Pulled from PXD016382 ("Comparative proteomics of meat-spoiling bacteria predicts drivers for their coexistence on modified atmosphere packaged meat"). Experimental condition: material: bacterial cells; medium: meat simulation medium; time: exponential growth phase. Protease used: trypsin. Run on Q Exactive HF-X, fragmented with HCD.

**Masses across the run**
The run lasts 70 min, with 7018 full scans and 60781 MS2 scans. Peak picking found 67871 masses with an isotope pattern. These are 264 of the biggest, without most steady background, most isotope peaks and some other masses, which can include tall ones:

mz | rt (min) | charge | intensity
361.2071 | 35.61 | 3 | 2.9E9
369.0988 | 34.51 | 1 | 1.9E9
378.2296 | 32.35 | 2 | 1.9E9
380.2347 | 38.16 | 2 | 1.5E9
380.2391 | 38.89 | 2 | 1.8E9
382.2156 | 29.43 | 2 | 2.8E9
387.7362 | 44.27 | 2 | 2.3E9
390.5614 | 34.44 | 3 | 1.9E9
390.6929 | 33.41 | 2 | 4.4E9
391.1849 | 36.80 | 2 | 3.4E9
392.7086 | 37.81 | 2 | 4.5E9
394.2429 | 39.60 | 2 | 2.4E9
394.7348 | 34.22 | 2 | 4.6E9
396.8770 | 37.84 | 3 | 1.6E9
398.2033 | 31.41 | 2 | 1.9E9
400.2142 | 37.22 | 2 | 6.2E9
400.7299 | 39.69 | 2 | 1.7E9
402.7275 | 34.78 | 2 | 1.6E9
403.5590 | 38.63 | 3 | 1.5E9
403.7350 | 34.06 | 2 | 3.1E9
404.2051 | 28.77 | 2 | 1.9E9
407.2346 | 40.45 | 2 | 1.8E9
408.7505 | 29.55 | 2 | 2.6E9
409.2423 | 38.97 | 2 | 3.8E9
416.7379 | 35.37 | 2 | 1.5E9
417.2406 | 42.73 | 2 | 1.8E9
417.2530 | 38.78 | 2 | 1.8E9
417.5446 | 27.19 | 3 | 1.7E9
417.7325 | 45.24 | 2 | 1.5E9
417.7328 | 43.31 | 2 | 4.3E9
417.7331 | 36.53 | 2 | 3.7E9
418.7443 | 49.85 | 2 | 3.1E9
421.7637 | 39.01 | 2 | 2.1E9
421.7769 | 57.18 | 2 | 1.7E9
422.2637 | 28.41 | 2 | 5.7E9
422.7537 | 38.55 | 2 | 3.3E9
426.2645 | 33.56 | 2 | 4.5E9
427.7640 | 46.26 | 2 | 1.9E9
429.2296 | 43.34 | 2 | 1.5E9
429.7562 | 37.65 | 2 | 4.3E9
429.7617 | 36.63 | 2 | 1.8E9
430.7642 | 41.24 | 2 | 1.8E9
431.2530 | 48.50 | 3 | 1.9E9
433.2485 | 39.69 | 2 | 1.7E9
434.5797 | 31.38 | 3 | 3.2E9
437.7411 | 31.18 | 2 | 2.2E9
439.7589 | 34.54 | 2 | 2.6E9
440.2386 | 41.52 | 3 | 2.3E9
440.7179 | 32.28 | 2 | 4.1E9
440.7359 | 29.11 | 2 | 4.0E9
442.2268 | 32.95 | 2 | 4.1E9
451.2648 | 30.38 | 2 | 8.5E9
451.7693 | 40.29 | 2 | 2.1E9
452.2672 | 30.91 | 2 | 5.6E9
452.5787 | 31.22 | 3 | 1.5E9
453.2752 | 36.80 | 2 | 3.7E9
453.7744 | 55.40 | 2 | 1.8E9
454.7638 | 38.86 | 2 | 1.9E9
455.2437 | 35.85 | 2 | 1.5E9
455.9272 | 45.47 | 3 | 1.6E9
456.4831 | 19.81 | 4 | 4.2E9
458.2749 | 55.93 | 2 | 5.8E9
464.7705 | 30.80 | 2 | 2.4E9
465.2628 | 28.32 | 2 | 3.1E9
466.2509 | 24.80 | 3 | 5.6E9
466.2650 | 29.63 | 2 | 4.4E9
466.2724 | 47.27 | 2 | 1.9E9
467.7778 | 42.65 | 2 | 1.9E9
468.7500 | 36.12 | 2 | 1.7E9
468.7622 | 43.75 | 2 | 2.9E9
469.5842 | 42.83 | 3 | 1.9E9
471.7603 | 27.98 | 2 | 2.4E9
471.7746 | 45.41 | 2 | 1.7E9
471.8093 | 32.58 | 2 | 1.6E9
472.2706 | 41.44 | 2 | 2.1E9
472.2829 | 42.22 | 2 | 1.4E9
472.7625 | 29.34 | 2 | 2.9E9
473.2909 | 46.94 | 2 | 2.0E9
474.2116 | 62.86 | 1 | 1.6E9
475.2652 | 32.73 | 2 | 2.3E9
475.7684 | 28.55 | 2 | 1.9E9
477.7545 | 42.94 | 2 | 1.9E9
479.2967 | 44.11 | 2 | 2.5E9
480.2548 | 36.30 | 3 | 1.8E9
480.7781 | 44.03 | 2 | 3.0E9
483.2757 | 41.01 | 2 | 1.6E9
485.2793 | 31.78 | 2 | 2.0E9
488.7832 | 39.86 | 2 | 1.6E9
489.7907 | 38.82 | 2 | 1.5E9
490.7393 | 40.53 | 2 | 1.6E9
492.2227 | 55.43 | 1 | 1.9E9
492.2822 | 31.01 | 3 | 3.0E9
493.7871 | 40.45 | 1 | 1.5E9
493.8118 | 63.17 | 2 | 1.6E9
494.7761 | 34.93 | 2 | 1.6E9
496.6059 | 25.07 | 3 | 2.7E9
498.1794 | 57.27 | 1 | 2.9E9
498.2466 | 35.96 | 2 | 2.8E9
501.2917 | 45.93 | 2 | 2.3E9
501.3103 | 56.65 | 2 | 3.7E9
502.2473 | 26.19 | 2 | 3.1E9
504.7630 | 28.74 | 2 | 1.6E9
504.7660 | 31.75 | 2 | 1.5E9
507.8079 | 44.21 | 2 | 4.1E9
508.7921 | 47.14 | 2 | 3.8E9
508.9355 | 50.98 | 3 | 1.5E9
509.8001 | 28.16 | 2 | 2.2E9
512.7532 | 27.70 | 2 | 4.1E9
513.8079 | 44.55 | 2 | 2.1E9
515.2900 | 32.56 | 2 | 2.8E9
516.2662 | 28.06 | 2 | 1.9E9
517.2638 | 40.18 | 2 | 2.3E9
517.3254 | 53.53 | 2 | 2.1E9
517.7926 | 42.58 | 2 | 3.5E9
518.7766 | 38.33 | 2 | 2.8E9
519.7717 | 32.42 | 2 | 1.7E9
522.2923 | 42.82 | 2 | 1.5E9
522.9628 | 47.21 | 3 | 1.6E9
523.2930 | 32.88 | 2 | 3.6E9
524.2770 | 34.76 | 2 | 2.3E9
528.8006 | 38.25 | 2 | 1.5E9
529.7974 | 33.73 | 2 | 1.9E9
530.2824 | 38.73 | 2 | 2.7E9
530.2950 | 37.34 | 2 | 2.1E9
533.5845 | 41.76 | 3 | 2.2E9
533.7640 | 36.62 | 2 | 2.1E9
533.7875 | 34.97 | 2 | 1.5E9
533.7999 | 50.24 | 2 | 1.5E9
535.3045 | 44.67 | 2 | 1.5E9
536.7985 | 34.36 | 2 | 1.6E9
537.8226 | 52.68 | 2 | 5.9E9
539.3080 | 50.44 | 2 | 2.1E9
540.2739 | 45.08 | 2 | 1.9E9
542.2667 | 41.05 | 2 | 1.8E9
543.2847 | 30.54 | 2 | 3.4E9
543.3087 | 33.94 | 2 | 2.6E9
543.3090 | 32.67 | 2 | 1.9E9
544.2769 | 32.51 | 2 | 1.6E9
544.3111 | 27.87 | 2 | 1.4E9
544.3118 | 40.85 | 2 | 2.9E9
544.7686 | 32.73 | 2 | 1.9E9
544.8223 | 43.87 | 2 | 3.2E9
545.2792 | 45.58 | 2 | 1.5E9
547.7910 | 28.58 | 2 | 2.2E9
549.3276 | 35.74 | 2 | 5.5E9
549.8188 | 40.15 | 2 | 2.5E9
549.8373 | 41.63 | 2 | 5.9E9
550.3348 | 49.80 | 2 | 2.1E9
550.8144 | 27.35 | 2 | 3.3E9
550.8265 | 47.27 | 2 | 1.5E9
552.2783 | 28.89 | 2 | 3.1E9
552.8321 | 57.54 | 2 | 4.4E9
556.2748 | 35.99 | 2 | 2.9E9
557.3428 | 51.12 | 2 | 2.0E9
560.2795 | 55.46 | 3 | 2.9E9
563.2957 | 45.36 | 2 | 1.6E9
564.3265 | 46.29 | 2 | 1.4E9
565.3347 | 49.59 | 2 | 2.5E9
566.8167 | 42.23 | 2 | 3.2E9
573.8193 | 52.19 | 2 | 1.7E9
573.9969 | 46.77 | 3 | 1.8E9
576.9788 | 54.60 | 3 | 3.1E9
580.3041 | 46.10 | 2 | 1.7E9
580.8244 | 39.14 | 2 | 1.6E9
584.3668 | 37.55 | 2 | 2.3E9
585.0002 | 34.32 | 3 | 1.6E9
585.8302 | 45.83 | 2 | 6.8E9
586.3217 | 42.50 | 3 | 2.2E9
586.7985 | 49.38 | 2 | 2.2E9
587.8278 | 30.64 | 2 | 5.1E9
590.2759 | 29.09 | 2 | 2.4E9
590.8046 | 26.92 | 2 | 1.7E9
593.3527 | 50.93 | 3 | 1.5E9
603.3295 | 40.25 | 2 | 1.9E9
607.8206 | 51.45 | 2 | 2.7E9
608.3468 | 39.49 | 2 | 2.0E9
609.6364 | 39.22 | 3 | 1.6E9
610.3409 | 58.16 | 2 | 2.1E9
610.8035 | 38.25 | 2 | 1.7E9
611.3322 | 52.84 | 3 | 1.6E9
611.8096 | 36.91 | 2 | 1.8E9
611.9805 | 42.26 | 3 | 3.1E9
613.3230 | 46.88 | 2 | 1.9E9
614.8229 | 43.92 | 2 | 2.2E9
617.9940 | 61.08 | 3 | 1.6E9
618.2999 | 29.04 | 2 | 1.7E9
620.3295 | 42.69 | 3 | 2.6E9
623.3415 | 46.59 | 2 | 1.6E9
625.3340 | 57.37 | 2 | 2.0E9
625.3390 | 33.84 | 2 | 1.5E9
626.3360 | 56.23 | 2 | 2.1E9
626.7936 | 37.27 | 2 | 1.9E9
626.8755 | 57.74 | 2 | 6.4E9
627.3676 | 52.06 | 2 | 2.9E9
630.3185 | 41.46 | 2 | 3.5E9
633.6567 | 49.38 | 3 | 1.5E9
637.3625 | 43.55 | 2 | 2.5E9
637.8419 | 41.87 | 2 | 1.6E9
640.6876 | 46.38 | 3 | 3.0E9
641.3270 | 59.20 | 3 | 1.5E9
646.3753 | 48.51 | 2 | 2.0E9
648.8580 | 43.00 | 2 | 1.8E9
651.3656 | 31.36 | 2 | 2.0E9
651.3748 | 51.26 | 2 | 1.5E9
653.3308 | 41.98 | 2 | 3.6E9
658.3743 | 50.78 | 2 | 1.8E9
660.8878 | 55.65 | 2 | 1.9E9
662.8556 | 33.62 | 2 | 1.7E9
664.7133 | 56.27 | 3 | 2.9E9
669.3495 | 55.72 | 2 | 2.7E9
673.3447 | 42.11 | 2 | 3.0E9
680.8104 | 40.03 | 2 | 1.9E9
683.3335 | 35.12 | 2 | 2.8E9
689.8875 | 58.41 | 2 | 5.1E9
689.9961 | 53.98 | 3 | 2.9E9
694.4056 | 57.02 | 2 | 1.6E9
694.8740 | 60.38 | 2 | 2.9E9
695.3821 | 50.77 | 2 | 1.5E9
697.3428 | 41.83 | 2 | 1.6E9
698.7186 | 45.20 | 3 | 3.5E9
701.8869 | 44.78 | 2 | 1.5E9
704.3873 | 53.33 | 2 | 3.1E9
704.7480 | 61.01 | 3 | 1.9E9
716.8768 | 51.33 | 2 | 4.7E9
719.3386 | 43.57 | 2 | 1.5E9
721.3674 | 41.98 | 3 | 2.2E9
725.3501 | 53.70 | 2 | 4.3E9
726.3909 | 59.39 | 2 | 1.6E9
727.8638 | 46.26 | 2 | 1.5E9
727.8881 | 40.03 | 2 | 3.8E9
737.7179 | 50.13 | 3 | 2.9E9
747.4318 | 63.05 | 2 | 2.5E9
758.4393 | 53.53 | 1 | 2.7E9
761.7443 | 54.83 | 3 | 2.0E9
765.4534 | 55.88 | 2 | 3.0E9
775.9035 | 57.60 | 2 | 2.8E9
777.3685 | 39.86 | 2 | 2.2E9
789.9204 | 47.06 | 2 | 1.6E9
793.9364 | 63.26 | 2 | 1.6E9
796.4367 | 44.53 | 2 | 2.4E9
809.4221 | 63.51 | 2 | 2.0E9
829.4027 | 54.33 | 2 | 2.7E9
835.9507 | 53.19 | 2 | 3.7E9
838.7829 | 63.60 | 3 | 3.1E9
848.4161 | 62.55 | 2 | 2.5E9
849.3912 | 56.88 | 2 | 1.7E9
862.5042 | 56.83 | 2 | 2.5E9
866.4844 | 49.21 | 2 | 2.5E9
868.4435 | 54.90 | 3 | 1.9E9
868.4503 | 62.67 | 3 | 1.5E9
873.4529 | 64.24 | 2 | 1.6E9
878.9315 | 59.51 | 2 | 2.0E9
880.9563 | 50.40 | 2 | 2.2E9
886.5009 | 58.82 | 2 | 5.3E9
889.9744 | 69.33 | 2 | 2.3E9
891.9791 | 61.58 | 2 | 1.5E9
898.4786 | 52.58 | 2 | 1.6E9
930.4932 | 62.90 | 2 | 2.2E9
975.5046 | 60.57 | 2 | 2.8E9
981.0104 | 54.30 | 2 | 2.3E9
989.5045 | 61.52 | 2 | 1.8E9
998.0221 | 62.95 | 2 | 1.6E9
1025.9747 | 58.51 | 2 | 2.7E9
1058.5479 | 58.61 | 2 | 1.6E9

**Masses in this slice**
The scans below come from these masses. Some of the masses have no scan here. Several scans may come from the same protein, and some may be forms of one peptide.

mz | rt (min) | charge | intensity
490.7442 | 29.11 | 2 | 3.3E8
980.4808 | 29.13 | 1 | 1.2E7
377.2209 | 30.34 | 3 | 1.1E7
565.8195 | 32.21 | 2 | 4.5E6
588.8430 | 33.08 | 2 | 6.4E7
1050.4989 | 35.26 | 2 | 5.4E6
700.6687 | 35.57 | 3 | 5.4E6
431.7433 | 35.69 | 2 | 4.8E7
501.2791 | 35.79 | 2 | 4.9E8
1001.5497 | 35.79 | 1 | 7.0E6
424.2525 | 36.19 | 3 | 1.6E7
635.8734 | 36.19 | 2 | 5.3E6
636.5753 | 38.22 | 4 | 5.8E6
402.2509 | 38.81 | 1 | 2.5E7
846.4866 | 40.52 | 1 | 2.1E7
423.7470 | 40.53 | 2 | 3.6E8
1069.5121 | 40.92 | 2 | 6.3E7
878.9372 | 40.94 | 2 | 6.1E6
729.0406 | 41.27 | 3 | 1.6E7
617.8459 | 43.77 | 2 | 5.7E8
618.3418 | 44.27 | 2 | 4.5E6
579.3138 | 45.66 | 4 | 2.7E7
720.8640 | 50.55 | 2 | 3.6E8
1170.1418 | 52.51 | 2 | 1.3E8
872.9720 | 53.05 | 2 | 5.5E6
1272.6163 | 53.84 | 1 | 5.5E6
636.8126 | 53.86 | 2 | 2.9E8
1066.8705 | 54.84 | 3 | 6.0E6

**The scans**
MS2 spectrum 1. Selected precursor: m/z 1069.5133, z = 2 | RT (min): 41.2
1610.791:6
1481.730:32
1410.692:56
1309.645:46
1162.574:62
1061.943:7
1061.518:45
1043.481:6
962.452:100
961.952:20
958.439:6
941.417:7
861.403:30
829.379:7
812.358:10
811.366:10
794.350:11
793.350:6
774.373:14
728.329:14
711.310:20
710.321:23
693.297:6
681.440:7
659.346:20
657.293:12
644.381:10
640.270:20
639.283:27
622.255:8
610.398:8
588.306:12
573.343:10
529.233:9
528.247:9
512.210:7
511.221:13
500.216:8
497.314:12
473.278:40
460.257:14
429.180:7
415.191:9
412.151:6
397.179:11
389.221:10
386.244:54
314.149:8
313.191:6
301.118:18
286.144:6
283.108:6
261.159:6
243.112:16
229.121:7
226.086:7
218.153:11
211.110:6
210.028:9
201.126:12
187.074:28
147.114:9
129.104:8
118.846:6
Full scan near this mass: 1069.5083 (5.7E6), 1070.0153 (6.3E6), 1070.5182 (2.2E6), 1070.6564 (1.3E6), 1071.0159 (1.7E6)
Possible sequences: {"EVGENQATFTVTSDADSPAAK": 0.99}
Source protein: Peptide ABC transporter substrate-binding protein (KIJ07_01280, A0ABS7V131)
Peak identities: y1 147.114, y2 218.153, y4 386.244, y5 473.278, y6 588.306, y7 659.346, y8 774.373, y9 861.403, y10 962.452, y11 1061.518, y12 1162.574, y13 1309.645, y14 1410.692, y15 1481.730, b2 229.121, b3 286.144, b4 415.191, b5 529.233, b6 657.293, b7 728.329, b8 829.379, y1-H2O 129.104, b2-H2O 211.110, b4-H2O 397.179, b5-H2O 511.221, b5-NH3 512.210, b6-H2O 639.283, b6-NH3 640.270, b7-H2O 710.321, b7-NH3 711.310, b8-H2O 811.366, b8-NH3 812.358, b9-H2O 958.439, a2 201.126, int. GE 187.074, int. NQ 243.112, int. GEN-H2O 283.108, int. GEN 301.118, int. NQA 314.149, int. GENQ 429.180

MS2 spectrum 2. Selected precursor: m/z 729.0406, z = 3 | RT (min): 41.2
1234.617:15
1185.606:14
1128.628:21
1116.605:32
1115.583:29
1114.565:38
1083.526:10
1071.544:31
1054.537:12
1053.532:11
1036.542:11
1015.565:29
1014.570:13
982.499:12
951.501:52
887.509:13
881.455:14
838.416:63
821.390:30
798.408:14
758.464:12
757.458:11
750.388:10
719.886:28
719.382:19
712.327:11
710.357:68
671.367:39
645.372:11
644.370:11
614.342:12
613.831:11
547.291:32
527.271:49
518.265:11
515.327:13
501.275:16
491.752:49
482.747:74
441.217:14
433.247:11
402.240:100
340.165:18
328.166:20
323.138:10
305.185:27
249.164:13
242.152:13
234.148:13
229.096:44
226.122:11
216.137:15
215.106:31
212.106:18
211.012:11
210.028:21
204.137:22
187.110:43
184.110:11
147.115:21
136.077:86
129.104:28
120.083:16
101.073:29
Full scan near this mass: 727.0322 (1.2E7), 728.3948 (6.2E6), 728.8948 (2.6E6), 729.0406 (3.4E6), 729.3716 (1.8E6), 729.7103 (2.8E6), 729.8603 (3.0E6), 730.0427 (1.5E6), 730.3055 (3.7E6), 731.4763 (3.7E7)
Possible sequences: {"DVSKAPEATTAYLQYNQTGK": 0.99}
Source protein: Peptide ABC transporter substrate-binding protein (KIJ07_01280, A0ABS7V131)
Peak identities: y1 147.115, y2 204.137, y3 305.185, y4 433.247, y5 547.291, y6 710.357, y7 838.416, y8 951.501, y9 1114.565, y10 1185.606, b2 215.106, b5 501.275, b8 798.408, b11 1071.544, b12 1234.617, y1-H2O 129.104, y7-NH3 821.390, b9-H2O 881.455, b10-H2O 982.499, b10-H2O^2 491.752, b11-H2O 1053.532, b11-H2O^2 527.271, a2 187.110, int. SK 216.137, int. LQ 242.152, imm(Q) 101.073, imm(Y) 136.077, b11-H2O iso1 1054.537
Probable second peptide in the scan: NPQTGAEIEIPASK, charge 2, m/z 727.89; its peaks: b2 212.106, y2 234.148, b3 340.165, y4 402.240, b4 441.217, y5 515.327, y6 644.370, y7 757.458

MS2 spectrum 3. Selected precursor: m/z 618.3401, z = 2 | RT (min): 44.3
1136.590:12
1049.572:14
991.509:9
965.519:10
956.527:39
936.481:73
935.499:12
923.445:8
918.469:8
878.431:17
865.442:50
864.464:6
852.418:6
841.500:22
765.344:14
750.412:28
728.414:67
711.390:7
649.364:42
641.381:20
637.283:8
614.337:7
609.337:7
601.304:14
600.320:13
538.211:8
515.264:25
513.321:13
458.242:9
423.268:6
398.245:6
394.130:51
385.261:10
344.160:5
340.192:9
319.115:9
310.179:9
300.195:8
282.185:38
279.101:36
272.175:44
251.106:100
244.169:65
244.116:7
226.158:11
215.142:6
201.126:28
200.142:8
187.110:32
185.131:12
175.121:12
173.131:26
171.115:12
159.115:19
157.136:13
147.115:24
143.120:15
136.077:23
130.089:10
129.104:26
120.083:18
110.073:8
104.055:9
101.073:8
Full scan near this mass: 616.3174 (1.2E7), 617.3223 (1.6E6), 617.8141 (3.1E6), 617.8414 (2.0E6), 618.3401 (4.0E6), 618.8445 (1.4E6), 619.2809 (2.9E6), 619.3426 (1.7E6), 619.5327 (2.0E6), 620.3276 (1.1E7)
Possible sequences: {"VSIAN[+0.9840]TPELYK": 0.99}
Source protein: Peptide ABC transporter substrate-binding protein (KIJ07_01280, A0ABS7V131)
Peak identities: y1 147.115, y2 310.179, y3 423.268, y5 649.364, y6 750.412, y7 865.442, y8 936.481, y9 1049.572, y10 1136.590, b2 187.110, b3 300.195, y1-H2O 129.104, y1-NH3 130.089, y8-H2O 918.469, b3-H2O 282.185, a2 159.115, prec-H2O^2 609.337, int. PEL 340.192, imm(Y) 136.077

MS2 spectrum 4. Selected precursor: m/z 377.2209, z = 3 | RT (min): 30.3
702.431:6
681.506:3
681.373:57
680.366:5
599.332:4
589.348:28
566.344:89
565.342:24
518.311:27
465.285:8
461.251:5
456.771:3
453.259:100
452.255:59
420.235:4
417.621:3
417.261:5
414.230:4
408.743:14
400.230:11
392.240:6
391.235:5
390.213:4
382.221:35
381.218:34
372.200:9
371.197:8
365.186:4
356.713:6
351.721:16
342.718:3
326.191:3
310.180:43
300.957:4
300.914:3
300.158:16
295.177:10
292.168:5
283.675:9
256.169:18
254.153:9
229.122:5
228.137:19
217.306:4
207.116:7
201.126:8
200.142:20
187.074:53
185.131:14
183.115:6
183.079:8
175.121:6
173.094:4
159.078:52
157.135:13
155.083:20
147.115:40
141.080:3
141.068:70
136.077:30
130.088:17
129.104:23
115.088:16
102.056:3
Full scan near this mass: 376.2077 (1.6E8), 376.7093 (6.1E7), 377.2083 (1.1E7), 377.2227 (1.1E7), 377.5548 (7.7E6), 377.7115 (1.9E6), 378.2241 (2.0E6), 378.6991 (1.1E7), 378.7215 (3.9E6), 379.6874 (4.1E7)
Possible sequences: {"EALNLATNRK": 0.99}
Source protein: Peptide ABC transporter substrate-binding protein (KIJ07_01280, A0ABS7V131)
Peak identities: y1 147.115, y3 417.261, y4 518.311, y5 589.348, y5^2 295.177, y6 702.431, y6^2 351.721, y7^2 408.743, y8^2 465.285, y1-H2O 129.104, y1-NH3 130.088, y6-H2O^2 342.718, y8-NH3^2 456.771, b2-H2O 183.079, a1 102.056, a2 173.094
Probable second peptide in the scan: ADIAAYK, charge 2, m/z 376.21; its peaks: b2 187.074, b3 300.158, y2 310.180, b4 371.197, y3 381.218, y4 452.255, y5 565.342, y6 680.366

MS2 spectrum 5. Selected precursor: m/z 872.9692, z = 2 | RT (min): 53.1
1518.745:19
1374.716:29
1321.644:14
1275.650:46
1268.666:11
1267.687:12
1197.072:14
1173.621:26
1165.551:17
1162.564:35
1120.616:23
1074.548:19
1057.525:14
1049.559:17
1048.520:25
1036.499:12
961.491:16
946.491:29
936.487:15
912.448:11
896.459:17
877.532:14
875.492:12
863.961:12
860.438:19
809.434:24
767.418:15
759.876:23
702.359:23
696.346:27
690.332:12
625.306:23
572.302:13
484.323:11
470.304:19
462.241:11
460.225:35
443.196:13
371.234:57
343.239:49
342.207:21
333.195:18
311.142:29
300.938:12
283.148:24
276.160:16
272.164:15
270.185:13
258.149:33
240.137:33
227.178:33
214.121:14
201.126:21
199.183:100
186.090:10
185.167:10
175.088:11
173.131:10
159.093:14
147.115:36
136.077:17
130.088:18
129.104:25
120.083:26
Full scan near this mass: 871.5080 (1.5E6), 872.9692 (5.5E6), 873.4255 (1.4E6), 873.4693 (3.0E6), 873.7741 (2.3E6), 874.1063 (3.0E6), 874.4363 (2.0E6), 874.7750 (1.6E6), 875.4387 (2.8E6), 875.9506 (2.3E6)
Possible sequences: {"VTGIVLNSTGLNQDWK": 0.90}
Source protein: Peptide ABC transporter substrate-binding protein (KIJ07_01280, A0ABS7V131)
Peak identities: y1 147.115, y2 333.195, y5 690.332, y7 860.438, y8 961.491, y9 1048.520, y10 1162.564, y11 1275.650, y12 1374.716, b2 201.126, b3 258.149, b4 371.234, b5 470.304, y1-H2O 129.104, y1-NH3 130.088, b3-H2O 240.137, a2 173.131, a4 343.239, int. GIV 270.185, int. TGI 272.164, imm(W) 159.093

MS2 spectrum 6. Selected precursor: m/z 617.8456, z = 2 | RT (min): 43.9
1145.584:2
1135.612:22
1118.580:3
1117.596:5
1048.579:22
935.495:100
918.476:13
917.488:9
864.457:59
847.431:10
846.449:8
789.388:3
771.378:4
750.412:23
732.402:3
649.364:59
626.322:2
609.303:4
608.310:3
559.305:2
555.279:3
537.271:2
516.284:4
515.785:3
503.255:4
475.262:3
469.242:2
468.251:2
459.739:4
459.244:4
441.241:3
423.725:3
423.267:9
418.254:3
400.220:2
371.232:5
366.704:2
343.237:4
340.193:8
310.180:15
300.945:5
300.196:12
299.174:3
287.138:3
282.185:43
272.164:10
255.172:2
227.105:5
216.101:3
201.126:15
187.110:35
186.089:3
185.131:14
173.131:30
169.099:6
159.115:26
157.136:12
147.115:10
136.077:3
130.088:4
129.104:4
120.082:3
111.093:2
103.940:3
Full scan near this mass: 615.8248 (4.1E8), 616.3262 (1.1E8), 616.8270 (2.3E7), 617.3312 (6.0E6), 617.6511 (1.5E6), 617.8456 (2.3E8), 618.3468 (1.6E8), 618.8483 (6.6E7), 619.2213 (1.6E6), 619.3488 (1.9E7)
Against scan 3, the neutral mass is about 0.99 Da lighter. Recurring here: scan 3's b2, b3, y1, y2, y3, y5 and y6. Moved by the same mass: scan 3's y7 to 864.457, y8 to 935.495, y9 to 1048.579, y10 to 1135.612.
Possible sequences: {"VSIANTPELYK": 0.99}
Source protein: Peptide ABC transporter substrate-binding protein (KIJ07_01280, A0ABS7V131)
Peak identities: y1 147.115, y2 310.180, y3 423.267, y5 649.364, y6 750.412, y7 864.457, y8 935.495, y8^2 468.251, y9 1048.579, y10 1135.612, b2 187.110, b3 300.196, b4 371.232, y1-H2O 129.104, y1-NH3 130.088, y6-H2O 732.402, y6-H2O^2 366.704, y7-H2O 846.449, y7-NH3 847.431, y7-H2O^2 423.725, y8-H2O 917.488, y8-NH3 918.476, y8-H2O^2 459.244, y8-NH3^2 459.739, y9-H2O^2 515.785, y9-NH3^2 516.284, y10-H2O 1117.596, y10-NH3 1118.580, y10-H2O^2 559.305, b2-H2O 169.099, b3-H2O 282.185, a2 159.115, a4 343.237, int. IA-CO 157.136, int. SI-CO 173.131, int. IA 185.131, int. AN 186.089, int. SI 201.126, int. NT 216.101, int. PE 227.105, int. SIA 272.164, int. ANT 287.138, int. IAN 299.174, int. PEL 340.193, int. TPEL 441.241, int. PELY 503.255, imm(Y) 136.077

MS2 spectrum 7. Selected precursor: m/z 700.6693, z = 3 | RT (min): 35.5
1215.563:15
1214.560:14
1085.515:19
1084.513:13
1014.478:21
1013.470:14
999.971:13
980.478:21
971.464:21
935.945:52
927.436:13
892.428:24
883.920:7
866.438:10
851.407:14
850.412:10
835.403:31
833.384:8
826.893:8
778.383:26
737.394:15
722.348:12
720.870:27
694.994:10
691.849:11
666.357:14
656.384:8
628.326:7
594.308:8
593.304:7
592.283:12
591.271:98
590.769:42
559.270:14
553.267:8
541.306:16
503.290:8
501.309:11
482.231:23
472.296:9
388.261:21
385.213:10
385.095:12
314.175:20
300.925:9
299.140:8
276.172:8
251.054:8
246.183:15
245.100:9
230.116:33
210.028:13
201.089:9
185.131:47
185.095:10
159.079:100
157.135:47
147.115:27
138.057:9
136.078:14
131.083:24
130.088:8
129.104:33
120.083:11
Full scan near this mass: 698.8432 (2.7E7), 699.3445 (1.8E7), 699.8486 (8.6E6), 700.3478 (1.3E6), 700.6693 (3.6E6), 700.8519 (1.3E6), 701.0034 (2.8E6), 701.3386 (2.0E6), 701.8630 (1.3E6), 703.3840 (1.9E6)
Possible sequences: {"TGASNNN[+0.9840]GQFKNEAYDAAVK": 0.95}
Source protein: Peptide ABC transporter substrate-binding protein (KIJ07_01280, A0ABS7V131)
Peak identities: y1 147.115, y2 246.183, y4 388.261, y5 503.290, y6 666.357, y7 737.394, y8 866.438, y9 980.478, y11^2 628.326, y13^2 720.870, y14^2 778.383, y15^2 835.403, y16^2 892.428, y17^2 935.945, y18^2 971.464, y19^2 999.971, b2 159.079, b3 230.116, y1-H2O 129.104, y1-NH3 130.088, y9-NH3^2 482.231, y15-NH3^2 826.893, y16-NH3^2 883.920, y17-NH3^2 927.436, b4-H2O 299.140, a2 131.083, prec-NH3^3 694.994, int. EA 201.089, int. FK 276.172, imm(F) 120.083, imm(Y) 136.078

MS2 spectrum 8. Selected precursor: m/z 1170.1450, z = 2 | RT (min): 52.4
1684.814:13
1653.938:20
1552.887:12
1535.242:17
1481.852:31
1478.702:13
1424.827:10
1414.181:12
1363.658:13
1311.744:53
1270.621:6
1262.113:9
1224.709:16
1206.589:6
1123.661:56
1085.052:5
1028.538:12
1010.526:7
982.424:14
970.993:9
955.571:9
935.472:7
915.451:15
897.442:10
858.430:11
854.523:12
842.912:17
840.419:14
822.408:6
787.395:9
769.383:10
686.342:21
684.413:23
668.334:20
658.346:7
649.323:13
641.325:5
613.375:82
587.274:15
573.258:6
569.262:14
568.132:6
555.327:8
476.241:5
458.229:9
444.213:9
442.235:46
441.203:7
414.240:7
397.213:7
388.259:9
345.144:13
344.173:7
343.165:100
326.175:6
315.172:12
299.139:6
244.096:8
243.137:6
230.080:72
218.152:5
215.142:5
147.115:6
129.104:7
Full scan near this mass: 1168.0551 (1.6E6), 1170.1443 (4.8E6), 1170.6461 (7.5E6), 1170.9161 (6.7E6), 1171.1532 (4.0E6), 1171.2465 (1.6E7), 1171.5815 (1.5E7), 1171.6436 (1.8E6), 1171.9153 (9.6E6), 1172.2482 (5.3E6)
Possible sequences: {"ELTDQVTAGISTPATGLAPQGLAK": 0.99}
Source protein: Peptide ABC transporter substrate-binding protein (KIJ07_01280, A0ABS7V131)
Peak identities: y1 147.115, y2 218.152, y4 388.259, y6 613.375, y7 684.413, y9 854.523, y10 955.571, y12 1123.661, y13 1224.709, y14 1311.744, y15 1424.827, y16 1481.852, y17 1552.887, y18 1653.938, b2 243.137, b5 587.274, b6 686.342, b7 787.395, b8 858.430, b9 915.451, b10 1028.538, y1-H2O 129.104, b3-H2O 326.175, b4-H2O 441.203, b5-H2O 569.262, b6-H2O 668.334, b7-H2O 769.383, b8-H2O 840.419, b9-H2O 897.442, b10-H2O 1010.526, a2 215.142, a6 658.346, int. DQ 244.096, int. TDQ 345.144, int. TDQV 444.213, int. LTDQ 458.229
Probable second peptide in the scan: DNLVIETWQQDEVAGKPGAINHISMDTTNADK, charge 3, m/z 1170.91; its peaks: b2 230.080, b3 343.165, b4 442.235, y6 649.323, y9 982.424, y16 1684.814

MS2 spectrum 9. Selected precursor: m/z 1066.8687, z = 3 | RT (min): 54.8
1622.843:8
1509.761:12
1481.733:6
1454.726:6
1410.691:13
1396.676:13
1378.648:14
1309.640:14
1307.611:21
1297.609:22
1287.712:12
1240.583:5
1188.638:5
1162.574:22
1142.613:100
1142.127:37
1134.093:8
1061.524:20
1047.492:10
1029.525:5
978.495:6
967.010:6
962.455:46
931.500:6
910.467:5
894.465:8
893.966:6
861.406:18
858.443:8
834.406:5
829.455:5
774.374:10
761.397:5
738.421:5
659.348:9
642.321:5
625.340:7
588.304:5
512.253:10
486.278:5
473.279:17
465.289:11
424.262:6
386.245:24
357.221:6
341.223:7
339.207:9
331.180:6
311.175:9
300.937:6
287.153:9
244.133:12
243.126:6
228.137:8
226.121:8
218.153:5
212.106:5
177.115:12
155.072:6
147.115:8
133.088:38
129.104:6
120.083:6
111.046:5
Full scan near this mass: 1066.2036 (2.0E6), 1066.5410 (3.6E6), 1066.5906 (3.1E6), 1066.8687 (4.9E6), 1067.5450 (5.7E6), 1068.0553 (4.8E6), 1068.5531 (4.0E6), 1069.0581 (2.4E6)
Possible sequences: {"AATLFQEGLKEVGENQATFTVTSDADSPAAK via the M+2 peak": 0.75, "AATLFQEGLKEVGEN[+0.9840]QATFTVTSDADSPAAK via the M+1 peak": 0.20}
A deamidated peptide is hard to tell from a heavier isotope of the unmodified one.
Source protein: Peptide ABC transporter substrate-binding protein (KIJ07_01280, A0ABS7V131)
Peak identities (best match): y1 147.115, y2 218.153, y4 386.245, y5 473.279, y6 588.304, y7 659.348, y8 774.374, y9 861.406, y10 962.455, y11 1061.524, y12 1162.574, y13 1309.640, y14 1410.691, y15 1481.733, b3 244.133, b4 357.221, b7 761.397, b9 931.500, b11 1188.638, b12 1287.712, b16^2 858.443, b17^2 893.966, b28^2 1454.726, y1-H2O 129.104, y5-H2O^2 228.137, y7-NH3 642.321, b3-H2O 226.121, b4-H2O 339.207, b5-H2O 486.278, imm(F) 120.083, b17^2 iso1 894.465

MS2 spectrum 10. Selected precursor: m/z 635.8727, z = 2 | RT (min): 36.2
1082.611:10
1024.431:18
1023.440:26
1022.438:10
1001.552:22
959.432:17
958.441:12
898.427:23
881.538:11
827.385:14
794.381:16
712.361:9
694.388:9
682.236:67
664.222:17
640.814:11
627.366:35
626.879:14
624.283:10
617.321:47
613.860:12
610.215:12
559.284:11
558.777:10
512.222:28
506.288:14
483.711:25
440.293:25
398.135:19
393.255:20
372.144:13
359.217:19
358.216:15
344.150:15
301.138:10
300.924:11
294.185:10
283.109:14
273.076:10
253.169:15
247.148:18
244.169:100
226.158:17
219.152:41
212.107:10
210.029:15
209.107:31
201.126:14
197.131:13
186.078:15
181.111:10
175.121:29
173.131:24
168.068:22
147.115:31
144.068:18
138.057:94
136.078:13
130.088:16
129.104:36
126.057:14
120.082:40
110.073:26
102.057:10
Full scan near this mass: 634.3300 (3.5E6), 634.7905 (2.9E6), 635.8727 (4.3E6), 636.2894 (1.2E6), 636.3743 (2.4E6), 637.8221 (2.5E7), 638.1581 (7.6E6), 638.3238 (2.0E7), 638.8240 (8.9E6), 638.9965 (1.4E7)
Possible sequences: {"IREALNLATNR": 0.90}
Source protein: Peptide ABC transporter substrate-binding protein (KIJ07_01280, A0ABS7V131)
Peak identities: y1 175.121, y9 1001.552, b8 881.538, b2-NH3 253.169

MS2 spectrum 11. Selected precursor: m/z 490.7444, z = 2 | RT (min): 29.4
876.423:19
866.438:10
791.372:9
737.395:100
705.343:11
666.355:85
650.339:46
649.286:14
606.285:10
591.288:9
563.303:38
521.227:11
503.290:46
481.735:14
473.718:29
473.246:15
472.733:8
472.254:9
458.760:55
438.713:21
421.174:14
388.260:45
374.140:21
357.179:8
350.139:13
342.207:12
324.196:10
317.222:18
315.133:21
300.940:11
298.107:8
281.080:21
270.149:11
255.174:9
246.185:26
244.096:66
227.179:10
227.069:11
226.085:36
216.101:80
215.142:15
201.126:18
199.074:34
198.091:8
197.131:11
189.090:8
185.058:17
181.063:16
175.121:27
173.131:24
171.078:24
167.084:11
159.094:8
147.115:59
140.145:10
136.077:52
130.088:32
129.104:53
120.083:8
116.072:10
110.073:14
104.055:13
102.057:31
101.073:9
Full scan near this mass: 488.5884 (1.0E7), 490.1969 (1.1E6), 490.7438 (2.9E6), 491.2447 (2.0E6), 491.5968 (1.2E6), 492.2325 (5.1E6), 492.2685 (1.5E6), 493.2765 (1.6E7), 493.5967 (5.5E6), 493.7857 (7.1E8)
Against scan 7, the neutral mass is about 1119.51 Da lighter. Recurring here: scan 7's y1, y2, y4, y5, y6, y7 and y8.
Possible sequences: {"NEAYDAAVK": 0.99}
Source protein: Peptide ABC transporter substrate-binding protein (KIJ07_01280, A0ABS7V131)
Peak identities: y1 147.115, y2 246.185, y3 317.222, y4 388.260, y5 503.290, y6 666.355, y7 737.395, y8 866.438, b2 244.096, b3 315.133, y1-H2O 129.104, y1-NH3 130.088, b2-H2O 226.085, b2-NH3 227.069, b3-NH3 298.107, a2 216.101, prec-H2O^2 481.735, int. AYD 350.139, int. DAAV 357.179, imm(E) 102.057, imm(Y) 136.077

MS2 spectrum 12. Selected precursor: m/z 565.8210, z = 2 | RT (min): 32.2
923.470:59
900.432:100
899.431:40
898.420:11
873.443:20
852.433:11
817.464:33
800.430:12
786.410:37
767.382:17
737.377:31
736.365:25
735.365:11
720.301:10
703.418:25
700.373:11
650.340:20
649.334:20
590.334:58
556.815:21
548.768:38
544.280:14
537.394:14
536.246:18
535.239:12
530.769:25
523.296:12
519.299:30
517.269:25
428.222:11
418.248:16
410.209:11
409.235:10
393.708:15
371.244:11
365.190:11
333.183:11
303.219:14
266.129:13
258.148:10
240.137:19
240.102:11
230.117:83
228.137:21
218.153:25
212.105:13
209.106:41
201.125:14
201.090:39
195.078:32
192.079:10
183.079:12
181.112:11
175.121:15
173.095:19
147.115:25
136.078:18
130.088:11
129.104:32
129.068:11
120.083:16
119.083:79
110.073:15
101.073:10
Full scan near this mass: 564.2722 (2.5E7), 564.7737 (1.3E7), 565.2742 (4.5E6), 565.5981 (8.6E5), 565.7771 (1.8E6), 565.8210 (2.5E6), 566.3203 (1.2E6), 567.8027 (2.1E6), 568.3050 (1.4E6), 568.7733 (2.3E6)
Against scan 4, this peptide measures about 0.99 Da heavier. Shared peaks include that scan's y1. Shifted by that mass, divided by the ion's charge: scan 4's y3 to 418.248, y4 to 519.299, y5 to 590.334, y6 to 703.418, y7^2 to 409.235.
Possible sequences: {"EALNLATN[+0.9840]RK": 0.98}
Source protein: Peptide ABC transporter substrate-binding protein (KIJ07_01280, A0ABS7V131)
Peak identities: y1 147.115, y2 303.219, y3 418.248, y4 519.299, y5 590.334, y6 703.418, y7 817.464, y7^2 409.235, b2 201.090, b4 428.222, y1-H2O 129.104, y1-NH3 130.088, y7-NH3 800.430, b2-H2O 183.079, b4-H2O 410.209, b5-H2O 523.296, a2 173.095, prec-H2O^2 556.815

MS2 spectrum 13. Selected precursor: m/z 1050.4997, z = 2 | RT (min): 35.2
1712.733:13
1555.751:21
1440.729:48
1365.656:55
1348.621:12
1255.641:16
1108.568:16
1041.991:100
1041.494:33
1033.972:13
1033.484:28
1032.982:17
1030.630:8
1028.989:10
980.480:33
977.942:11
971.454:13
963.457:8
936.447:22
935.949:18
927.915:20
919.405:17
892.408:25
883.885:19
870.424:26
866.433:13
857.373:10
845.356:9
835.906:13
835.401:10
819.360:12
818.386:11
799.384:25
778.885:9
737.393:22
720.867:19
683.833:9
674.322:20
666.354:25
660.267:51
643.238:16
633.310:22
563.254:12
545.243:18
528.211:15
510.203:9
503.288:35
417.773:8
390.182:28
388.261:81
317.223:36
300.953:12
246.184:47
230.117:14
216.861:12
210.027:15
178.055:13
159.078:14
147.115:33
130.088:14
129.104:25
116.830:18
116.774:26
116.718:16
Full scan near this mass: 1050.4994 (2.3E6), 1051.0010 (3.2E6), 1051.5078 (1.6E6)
Same neutral mass as scan 7, at another charge and at about the same time. Shared peaks include scan 7's y6, y7, y8, y9, y13^2, y15^2, y17^2 and y18^2.
Possible sequences: {"TGASNNN[+0.9840]GQFKNEAYDAAVK": 0.99}
Source protein: Peptide ABC transporter substrate-binding protein (KIJ07_01280, A0ABS7V131)
Peak identities: y1 147.115, y2 246.184, y3 317.223, y4 388.261, y5 503.288, y6 666.354, y7 737.393, y8 866.433, y9 980.480, y10 1108.568, y11 1255.641, y13 1440.729, y13^2 720.867, y14 1555.751, y15^2 835.401, y17^2 935.949, y18^2 971.454, b2 159.078, b3 230.117, b6 545.243, b7 660.267, b9 845.356, b16 1712.733, b18^2 927.915, y1-H2O 129.104, y1-NH3 130.088, y9-NH3 963.457, b6-NH3 528.211, b7-NH3 643.238, b17-NH3^2 883.885, b18-NH3^2 919.405, prec-H2O^2 1041.494, prec-NH3^2 1041.991, y15^2 iso1 835.906, y17^2 iso1 936.447

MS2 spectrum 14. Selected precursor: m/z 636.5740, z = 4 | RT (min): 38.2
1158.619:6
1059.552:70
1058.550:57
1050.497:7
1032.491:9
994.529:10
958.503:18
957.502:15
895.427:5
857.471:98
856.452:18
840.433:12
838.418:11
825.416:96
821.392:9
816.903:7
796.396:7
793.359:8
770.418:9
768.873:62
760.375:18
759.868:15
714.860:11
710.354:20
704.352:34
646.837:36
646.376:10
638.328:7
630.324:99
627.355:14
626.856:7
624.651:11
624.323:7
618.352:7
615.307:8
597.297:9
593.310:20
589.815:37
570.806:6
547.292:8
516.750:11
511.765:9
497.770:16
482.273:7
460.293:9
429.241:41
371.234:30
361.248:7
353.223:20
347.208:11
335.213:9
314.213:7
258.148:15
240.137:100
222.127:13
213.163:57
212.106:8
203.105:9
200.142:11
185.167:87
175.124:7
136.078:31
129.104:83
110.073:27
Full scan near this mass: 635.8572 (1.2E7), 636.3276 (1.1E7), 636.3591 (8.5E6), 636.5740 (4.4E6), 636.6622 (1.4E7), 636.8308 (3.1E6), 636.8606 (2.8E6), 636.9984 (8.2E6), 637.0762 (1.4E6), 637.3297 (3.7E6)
Possible sequences: {"NDKDVSKAPEATTAYLQYNQTGK via the M+1 peak": 0.90}
Source protein: Peptide ABC transporter substrate-binding protein (KIJ07_01280, A0ABS7V131)
Peak identities: y5 547.292, y6 710.354, y7 838.418, y10^2 593.310, b14^2 714.860, b15^2 796.396, y1-H2O 129.104, y7-NH3 821.392, b8-H2O 840.433, imm(Y) 136.078

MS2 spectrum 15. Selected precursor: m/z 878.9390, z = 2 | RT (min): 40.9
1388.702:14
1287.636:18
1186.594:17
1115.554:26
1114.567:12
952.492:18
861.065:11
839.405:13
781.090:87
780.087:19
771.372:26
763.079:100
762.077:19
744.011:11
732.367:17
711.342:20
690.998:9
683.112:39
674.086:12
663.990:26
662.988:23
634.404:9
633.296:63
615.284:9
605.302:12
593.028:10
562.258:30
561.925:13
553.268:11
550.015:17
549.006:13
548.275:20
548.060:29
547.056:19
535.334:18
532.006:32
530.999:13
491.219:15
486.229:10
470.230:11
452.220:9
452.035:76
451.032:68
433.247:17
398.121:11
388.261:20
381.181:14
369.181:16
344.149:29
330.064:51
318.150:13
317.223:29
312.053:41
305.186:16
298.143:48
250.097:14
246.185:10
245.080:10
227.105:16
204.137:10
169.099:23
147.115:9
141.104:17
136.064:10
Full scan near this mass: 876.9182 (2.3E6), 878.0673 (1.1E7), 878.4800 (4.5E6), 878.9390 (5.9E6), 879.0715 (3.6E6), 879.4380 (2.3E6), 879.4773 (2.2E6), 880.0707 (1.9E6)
Relative to scan 2, the neutral mass is about 428.24 Da lighter. Recurring here: scan 2's y1, y2, y3 and y4.
Possible sequences: {"APEATTAYLQYN[+0.9840]QTGK": 0.99}
Source protein: Peptide ABC transporter substrate-binding protein (KIJ07_01280, A0ABS7V131)
Peak identities: y1 147.115, y2 204.137, y3 305.186, y4 433.247, y5 548.275, y6 711.342, y7 839.405, y8 952.492, y9 1115.554, y10 1186.594, y11 1287.636, y12 1388.702, b2 169.099, b3 298.143, b4 369.181, b5 470.230, b5-H2O 452.220, b6-H2O 553.268, a2 141.104

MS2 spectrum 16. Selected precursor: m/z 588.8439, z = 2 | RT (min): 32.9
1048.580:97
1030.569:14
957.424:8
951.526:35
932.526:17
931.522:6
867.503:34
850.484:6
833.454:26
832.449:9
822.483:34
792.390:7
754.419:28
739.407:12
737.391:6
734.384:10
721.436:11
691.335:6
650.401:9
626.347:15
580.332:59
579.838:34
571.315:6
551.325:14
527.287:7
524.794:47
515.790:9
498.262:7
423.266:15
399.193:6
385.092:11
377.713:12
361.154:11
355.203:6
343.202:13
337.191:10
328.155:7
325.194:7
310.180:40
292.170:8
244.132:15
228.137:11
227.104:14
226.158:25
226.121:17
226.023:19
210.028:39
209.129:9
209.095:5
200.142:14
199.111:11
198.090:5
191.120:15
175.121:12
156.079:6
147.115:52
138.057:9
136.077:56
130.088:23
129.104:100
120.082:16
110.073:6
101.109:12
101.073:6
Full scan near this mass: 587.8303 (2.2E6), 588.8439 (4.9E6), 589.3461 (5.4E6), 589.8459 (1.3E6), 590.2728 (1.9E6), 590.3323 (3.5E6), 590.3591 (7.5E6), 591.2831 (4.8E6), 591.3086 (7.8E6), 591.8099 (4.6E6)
Possible sequences: {"KPETAVQLYK": 0.99}
Source protein: Peptide ABC transporter substrate-binding protein (KIJ07_01280, A0ABS7V131)
Peak identities: y1 147.115, y2 310.180, y3 423.266, y4 551.325, y5 650.401, y6 721.436, y7 822.483, y8 951.526, y9 1048.580, y9^2 524.794, b2 226.158, b3 355.203, b5 527.287, b7 754.419, b7^2 377.713, b8 867.503, b9 1030.569, b9^2 515.790, y1-H2O 129.104, y1-NH3 130.088, y2-H2O 292.170, b2-NH3 209.129, b3-H2O 337.191, b7-NH3 737.391, b8-NH3 850.484, a1 101.109, prec-H2O^2 579.838, prec-NH3^2 580.332, int. PE-CO 199.111, int. VQ-CO 200.142, int. PE-H2O 209.095, int. PE 227.104, int. VQ 228.137, int. PET 328.155, int. PETA 399.193, int. PETAV 498.262, imm(Q) 101.073, imm(Y) 136.077

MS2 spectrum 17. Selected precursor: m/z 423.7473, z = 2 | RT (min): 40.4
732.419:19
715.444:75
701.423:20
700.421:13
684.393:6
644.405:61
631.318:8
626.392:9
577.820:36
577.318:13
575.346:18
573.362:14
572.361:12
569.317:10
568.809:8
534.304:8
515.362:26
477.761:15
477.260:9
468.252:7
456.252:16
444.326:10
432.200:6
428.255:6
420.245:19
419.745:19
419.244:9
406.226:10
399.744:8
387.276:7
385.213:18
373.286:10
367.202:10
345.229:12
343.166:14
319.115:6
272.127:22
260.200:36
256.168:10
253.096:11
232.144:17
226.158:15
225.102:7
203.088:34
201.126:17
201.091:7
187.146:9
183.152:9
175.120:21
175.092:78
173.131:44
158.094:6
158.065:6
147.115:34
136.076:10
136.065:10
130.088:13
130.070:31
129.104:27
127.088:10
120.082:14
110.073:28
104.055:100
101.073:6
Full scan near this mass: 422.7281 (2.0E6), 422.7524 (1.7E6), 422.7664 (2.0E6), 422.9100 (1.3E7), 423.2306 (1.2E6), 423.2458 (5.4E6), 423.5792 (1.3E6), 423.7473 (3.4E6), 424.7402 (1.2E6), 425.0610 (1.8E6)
Possible sequences: {"MAEAALLK": 0.99}
Source protein: Peptide ABC transporter substrate-binding protein (KIJ07_01280, A0ABS7V131)
Peak identities: y1 147.115, y2 260.200, y3 373.286, y4 444.326, y5 515.362, y6 644.405, y7 715.444, b2 203.088, y1-H2O 129.104, y1-NH3 130.088, y6-H2O 626.392, a2 175.092, int. AE 201.091, int. AAL 256.168, int. AEA 272.127, int. AEAA 343.166, int. EAAL 385.213, imm(M) 104.055

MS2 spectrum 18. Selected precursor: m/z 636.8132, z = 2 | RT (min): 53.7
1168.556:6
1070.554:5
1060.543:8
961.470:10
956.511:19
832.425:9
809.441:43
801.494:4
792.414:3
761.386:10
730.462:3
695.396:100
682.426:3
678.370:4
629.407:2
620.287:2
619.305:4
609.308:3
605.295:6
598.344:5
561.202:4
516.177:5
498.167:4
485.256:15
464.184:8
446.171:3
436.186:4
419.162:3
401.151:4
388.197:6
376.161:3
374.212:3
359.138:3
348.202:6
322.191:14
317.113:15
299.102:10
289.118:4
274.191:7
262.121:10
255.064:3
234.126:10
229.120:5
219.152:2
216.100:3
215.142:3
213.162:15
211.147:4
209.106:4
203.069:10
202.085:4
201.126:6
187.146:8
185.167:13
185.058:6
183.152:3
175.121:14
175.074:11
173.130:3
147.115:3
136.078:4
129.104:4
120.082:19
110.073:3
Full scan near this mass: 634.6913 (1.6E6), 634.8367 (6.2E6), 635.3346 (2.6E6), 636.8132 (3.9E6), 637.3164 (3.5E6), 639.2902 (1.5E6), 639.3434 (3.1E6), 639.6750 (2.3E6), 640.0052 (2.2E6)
Possible sequences: {"DSNFNPLYFR": 0.99}
Source protein: Peptide ABC transporter substrate-binding protein (KIJ07_01280, A0ABS7V131)
Peak identities: y1 175.121, y2 322.191, y3 485.256, y4 598.344, y5 695.396, y5^2 348.202, y6 809.441, y7 956.511, y8 1070.554, b2 203.069, b3 317.113, b4 464.184, y5-NH3 678.370, y6-NH3 792.414, b2-H2O 185.058, b3-H2O 299.102, b4-H2O 446.171, b5-NH3 561.202, a2 175.074, a3 289.118, a4 436.186, int. PL-CO 183.152, int. SN 202.085, int. PL 211.147, int. NF-CO 234.126, int. NF 262.121, int. PLY 374.212, imm(F) 120.082, imm(Y) 136.078

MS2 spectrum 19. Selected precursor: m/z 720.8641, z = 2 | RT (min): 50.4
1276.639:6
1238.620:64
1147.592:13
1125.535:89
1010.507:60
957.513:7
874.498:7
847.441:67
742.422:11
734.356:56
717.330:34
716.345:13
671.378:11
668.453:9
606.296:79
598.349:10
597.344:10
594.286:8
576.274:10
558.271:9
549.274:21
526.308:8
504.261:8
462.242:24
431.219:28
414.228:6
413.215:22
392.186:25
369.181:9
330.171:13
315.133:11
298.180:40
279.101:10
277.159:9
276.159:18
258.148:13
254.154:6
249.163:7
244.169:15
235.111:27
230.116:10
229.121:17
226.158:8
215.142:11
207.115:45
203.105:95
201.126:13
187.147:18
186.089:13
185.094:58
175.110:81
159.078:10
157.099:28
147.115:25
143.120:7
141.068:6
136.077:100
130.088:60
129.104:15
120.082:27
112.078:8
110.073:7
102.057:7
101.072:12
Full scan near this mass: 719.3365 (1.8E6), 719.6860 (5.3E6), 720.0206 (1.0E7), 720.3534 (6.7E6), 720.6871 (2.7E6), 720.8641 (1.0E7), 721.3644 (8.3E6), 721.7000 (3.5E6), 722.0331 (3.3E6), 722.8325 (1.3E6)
Possible sequences: {"TTLDYLQGSWEK": 0.99}
Source protein: Peptide ABC transporter substrate-binding protein (KIJ07_01280, A0ABS7V131)
Peak identities: y1 147.115, y2 276.159, y3 462.242, y4 549.274, y5 606.296, y6 734.356, y7 847.441, y8 1010.507, y9 1125.535, y10 1238.620, b2 203.105, b4 431.219, b5 594.286, y1-H2O 129.104, y1-NH3 130.088, y2-H2O 258.148, y6-H2O 716.345, y6-NH3 717.330, b2-H2O 185.094, b3-H2O 298.180, b5-H2O 576.274, a2 175.110, int. QG 186.089, int. TL-CO 187.147, int. LD-CO 201.126, int. TL 215.142, int. LD 229.121, int. YL-CO 249.163, int. YL 277.159, int. DY 279.101, int. TLD 330.171, int. LDY 392.186, imm(Q) 101.072, imm(E) 102.057, imm(Y) 136.077
Probable second peptide in the scan: AGTMTTVHAYTASQALQDAPK, charge 3, m/z 721.37; its peaks: b3 230.116, y2 244.169, y6 671.378, y7 742.422, y9 957.513

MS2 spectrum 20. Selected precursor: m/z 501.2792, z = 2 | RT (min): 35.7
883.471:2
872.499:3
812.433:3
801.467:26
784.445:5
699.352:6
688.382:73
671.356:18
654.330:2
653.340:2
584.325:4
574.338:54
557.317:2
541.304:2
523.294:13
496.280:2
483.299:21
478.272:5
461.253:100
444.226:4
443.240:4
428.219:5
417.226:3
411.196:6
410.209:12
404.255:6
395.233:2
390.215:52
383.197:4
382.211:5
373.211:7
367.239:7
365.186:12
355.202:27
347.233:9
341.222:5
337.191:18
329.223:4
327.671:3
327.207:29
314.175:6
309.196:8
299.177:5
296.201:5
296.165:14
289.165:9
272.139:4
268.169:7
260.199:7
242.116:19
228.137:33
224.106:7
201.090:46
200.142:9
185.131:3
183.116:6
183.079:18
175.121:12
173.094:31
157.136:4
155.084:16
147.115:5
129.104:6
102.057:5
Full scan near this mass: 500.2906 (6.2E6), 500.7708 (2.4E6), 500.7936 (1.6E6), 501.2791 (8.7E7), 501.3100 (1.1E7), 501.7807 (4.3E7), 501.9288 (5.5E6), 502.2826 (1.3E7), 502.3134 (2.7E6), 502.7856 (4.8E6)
Compared with scan 4, this peptide measures about 128.10 Da lighter. Shifted by that mass: scan 4's y3 to 289.165 (y2 here), y4 to 390.215 (y3 here), y5 to 461.253 (y4 here), y6 to 574.338 (y5 here).
Possible sequences: {"EALNLATNR": 0.99}
Source protein: Peptide ABC transporter substrate-binding protein (KIJ07_01280, A0ABS7V131)
Peak identities: y1 175.121, y2 289.165, y3 390.215, y4 461.253, y5 574.338, y6 688.382, y7 801.467, y8 872.499, b2 201.090, b3 314.175, b4 428.219, b5 541.304, y2-NH3 272.139, y4-H2O 443.240, y4-NH3 444.226, y5-NH3 557.317, y6-NH3 671.356, y7-NH3 784.445, b2-H2O 183.079, b3-H2O 296.165, b4-H2O 410.209, b4-NH3 411.196, b5-H2O 523.294, a1 102.057, a2 173.094, int. AL-CO 157.136, int. AL 185.131, int. LN-CO 200.142, int. LN 228.137, int. ALN 299.177, int. LNL 341.222

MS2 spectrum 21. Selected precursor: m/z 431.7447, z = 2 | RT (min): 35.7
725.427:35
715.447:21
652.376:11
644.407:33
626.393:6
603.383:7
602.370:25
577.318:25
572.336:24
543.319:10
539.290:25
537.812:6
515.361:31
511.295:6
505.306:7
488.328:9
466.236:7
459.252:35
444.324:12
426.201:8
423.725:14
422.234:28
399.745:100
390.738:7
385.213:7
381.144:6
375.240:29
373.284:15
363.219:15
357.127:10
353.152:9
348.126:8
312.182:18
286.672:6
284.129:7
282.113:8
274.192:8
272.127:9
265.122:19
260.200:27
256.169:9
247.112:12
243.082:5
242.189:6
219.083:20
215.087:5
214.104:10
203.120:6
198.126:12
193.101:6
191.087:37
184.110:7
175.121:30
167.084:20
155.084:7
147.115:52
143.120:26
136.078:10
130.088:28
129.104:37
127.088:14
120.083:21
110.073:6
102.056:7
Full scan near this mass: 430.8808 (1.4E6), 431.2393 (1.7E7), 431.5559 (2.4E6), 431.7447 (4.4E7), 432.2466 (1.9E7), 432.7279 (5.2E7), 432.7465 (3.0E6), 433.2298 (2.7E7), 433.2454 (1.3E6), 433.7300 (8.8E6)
Against scan 17, the neutral mass is about 15.99 Da heavier. The peaks in common include scan 17's y1, y2, y3, y4, y5, y6 and y7. Shifted by that mass: that scan's b2 to 219.083.
Possible sequences: {"M[+15.9949]AEAALLK": 0.99}
Source protein: Peptide ABC transporter substrate-binding protein (KIJ07_01280, A0ABS7V131)
Peak identities: y1 147.115, y2 260.200, y3 373.284, y4 444.324, y5 515.361, y6 644.407, y7 715.447, b2 219.083, b3 348.126, y1-H2O 129.104, y1-NH3 130.088, y2-H2O 242.189, y6-H2O 626.393, b2-CH4SO 155.084, b3-CH4SO 284.129, b5-CH4SO 426.201, b6-CH4SO 539.290, b7-CH4SO 652.376, a2 191.087, prec-CH4SO^2 399.745, int. AAL 256.169, int. AEA 272.127, int. EAAL 385.213, imm(E) 102.056

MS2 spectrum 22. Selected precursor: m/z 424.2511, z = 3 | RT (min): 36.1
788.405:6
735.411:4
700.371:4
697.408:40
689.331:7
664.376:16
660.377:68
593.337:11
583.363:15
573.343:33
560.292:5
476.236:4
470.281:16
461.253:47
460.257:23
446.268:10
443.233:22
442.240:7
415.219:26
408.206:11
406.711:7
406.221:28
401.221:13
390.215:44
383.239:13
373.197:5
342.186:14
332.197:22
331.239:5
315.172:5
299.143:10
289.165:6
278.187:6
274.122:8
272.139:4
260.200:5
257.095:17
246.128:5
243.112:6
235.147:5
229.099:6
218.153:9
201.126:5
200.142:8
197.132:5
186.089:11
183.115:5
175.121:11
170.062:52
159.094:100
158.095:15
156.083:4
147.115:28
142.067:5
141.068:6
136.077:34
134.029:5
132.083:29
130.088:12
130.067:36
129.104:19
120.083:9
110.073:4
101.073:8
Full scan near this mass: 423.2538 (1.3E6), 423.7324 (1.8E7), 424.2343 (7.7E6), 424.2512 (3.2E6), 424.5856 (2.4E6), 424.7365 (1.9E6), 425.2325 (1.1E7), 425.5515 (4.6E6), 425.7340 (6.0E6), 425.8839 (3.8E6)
Compared with scan 20, this peptide measures about 269.19 Da heavier. Recurring here: scan 20's y1, y2, y3 and y4. Moved by the same mass: that scan's b2 to 470.281 (b4 here), b3 to 583.363 (b5 here), b4 to 697.408 (b6 here).
Possible sequences: {"IREALNLATNR": 0.99}
Source protein: Peptide ABC transporter substrate-binding protein (KIJ07_01280, A0ABS7V131)
Peak identities: y1 175.121, y2 289.165, y3 390.215, y4 461.253, b4 470.281, b5 583.363, b6 697.408, y1-NH3 158.095, y2-NH3 272.139

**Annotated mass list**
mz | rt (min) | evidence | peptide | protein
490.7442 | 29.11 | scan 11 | NEAYDAAVK | Peptide ABC transporter substrate-binding protein (A0ABS7V131)
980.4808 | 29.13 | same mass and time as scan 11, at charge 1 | NEAYDAAVK | Peptide ABC transporter substrate-binding protein (A0ABS7V131)
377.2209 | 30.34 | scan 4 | EALNLATNRK | Peptide ABC transporter substrate-binding protein (A0ABS7V131)
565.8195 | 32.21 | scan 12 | EALNLATN[+0.9840]RK | Peptide ABC transporter substrate-binding protein (A0ABS7V131)
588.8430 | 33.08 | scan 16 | KPETAVQLYK | Peptide ABC transporter substrate-binding protein (A0ABS7V131)
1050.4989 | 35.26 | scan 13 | TGASNNN[+0.9840]GQFKNEAYDAAVK | Peptide ABC transporter substrate-binding protein (A0ABS7V131)
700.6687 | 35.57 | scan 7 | TGASNNN[+0.9840]GQFKNEAYDAAVK | Peptide ABC transporter substrate-binding protein (A0ABS7V131)
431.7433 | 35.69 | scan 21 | M[+15.9949]AEAALLK | Peptide ABC transporter substrate-binding protein (A0ABS7V131)
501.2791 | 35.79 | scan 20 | EALNLATNR | Peptide ABC transporter substrate-binding protein (A0ABS7V131)
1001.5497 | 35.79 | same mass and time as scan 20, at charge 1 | EALNLATNR | Peptide ABC transporter substrate-binding protein (A0ABS7V131)
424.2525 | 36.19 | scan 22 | IREALNLATNR | Peptide ABC transporter substrate-binding protein (A0ABS7V131)
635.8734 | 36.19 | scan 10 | IREALNLATNR | Peptide ABC transporter substrate-binding protein (A0ABS7V131)
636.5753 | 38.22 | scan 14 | NDKDVSKAPEATTAYLQYNQTGK via the M+1 peak | Peptide ABC transporter substrate-binding protein (A0ABS7V131)
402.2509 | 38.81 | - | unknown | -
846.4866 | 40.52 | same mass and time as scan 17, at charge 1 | MAEAALLK | Peptide ABC transporter substrate-binding protein (A0ABS7V131)
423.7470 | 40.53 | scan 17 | MAEAALLK | Peptide ABC transporter substrate-binding protein (A0ABS7V131)
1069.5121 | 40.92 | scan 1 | EVGENQATFTVTSDADSPAAK | Peptide ABC transporter substrate-binding protein (A0ABS7V131)
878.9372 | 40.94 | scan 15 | APEATTAYLQYN[+0.9840]QTGK | Peptide ABC transporter substrate-binding protein (A0ABS7V131)
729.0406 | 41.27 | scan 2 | DVSKAPEATTAYLQYNQTGK | Peptide ABC transporter substrate-binding protein (A0ABS7V131)
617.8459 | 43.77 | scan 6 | VSIANTPELYK | Peptide ABC transporter substrate-binding protein (A0ABS7V131)
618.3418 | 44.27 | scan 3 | VSIAN[+0.9840]TPELYK | Peptide ABC transporter substrate-binding protein (A0ABS7V131)
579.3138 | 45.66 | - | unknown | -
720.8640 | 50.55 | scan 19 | TTLDYLQGSWEK | Peptide ABC transporter substrate-binding protein (A0ABS7V131)
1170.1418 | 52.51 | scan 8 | ELTDQVTAGISTPATGLAPQGLAK | Peptide ABC transporter substrate-binding protein (A0ABS7V131)
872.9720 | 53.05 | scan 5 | VTGIVLNSTGLNQDWK | Peptide ABC transporter substrate-binding protein (A0ABS7V131)
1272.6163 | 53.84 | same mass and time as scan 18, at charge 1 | DSNFNPLYFR | Peptide ABC transporter substrate-binding protein (A0ABS7V131)
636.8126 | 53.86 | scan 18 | DSNFNPLYFR | Peptide ABC transporter substrate-binding protein (A0ABS7V131)
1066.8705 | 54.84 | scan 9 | AATLFQEGLKEVGENQATFTVTSDADSPAAK via the M+2 peak (uncertain) | Peptide ABC transporter substrate-binding protein (A0ABS7V131)

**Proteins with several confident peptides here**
- Scans 1, 2, 3, 4, 5, 6, 7, 8, 9, 10, 11, 12, 13, 14, 15, 16, 17, 18, 19, 20, 21 and 22: 17 peptides of Peptide ABC transporter substrate-binding protein (KIJ07_01280, A0ABS7V131). These scans cover residues 251-260, 267-277, 281-303, 312-347, 369-411, 460-479, 498-515 and 525-540 of its 545 residues.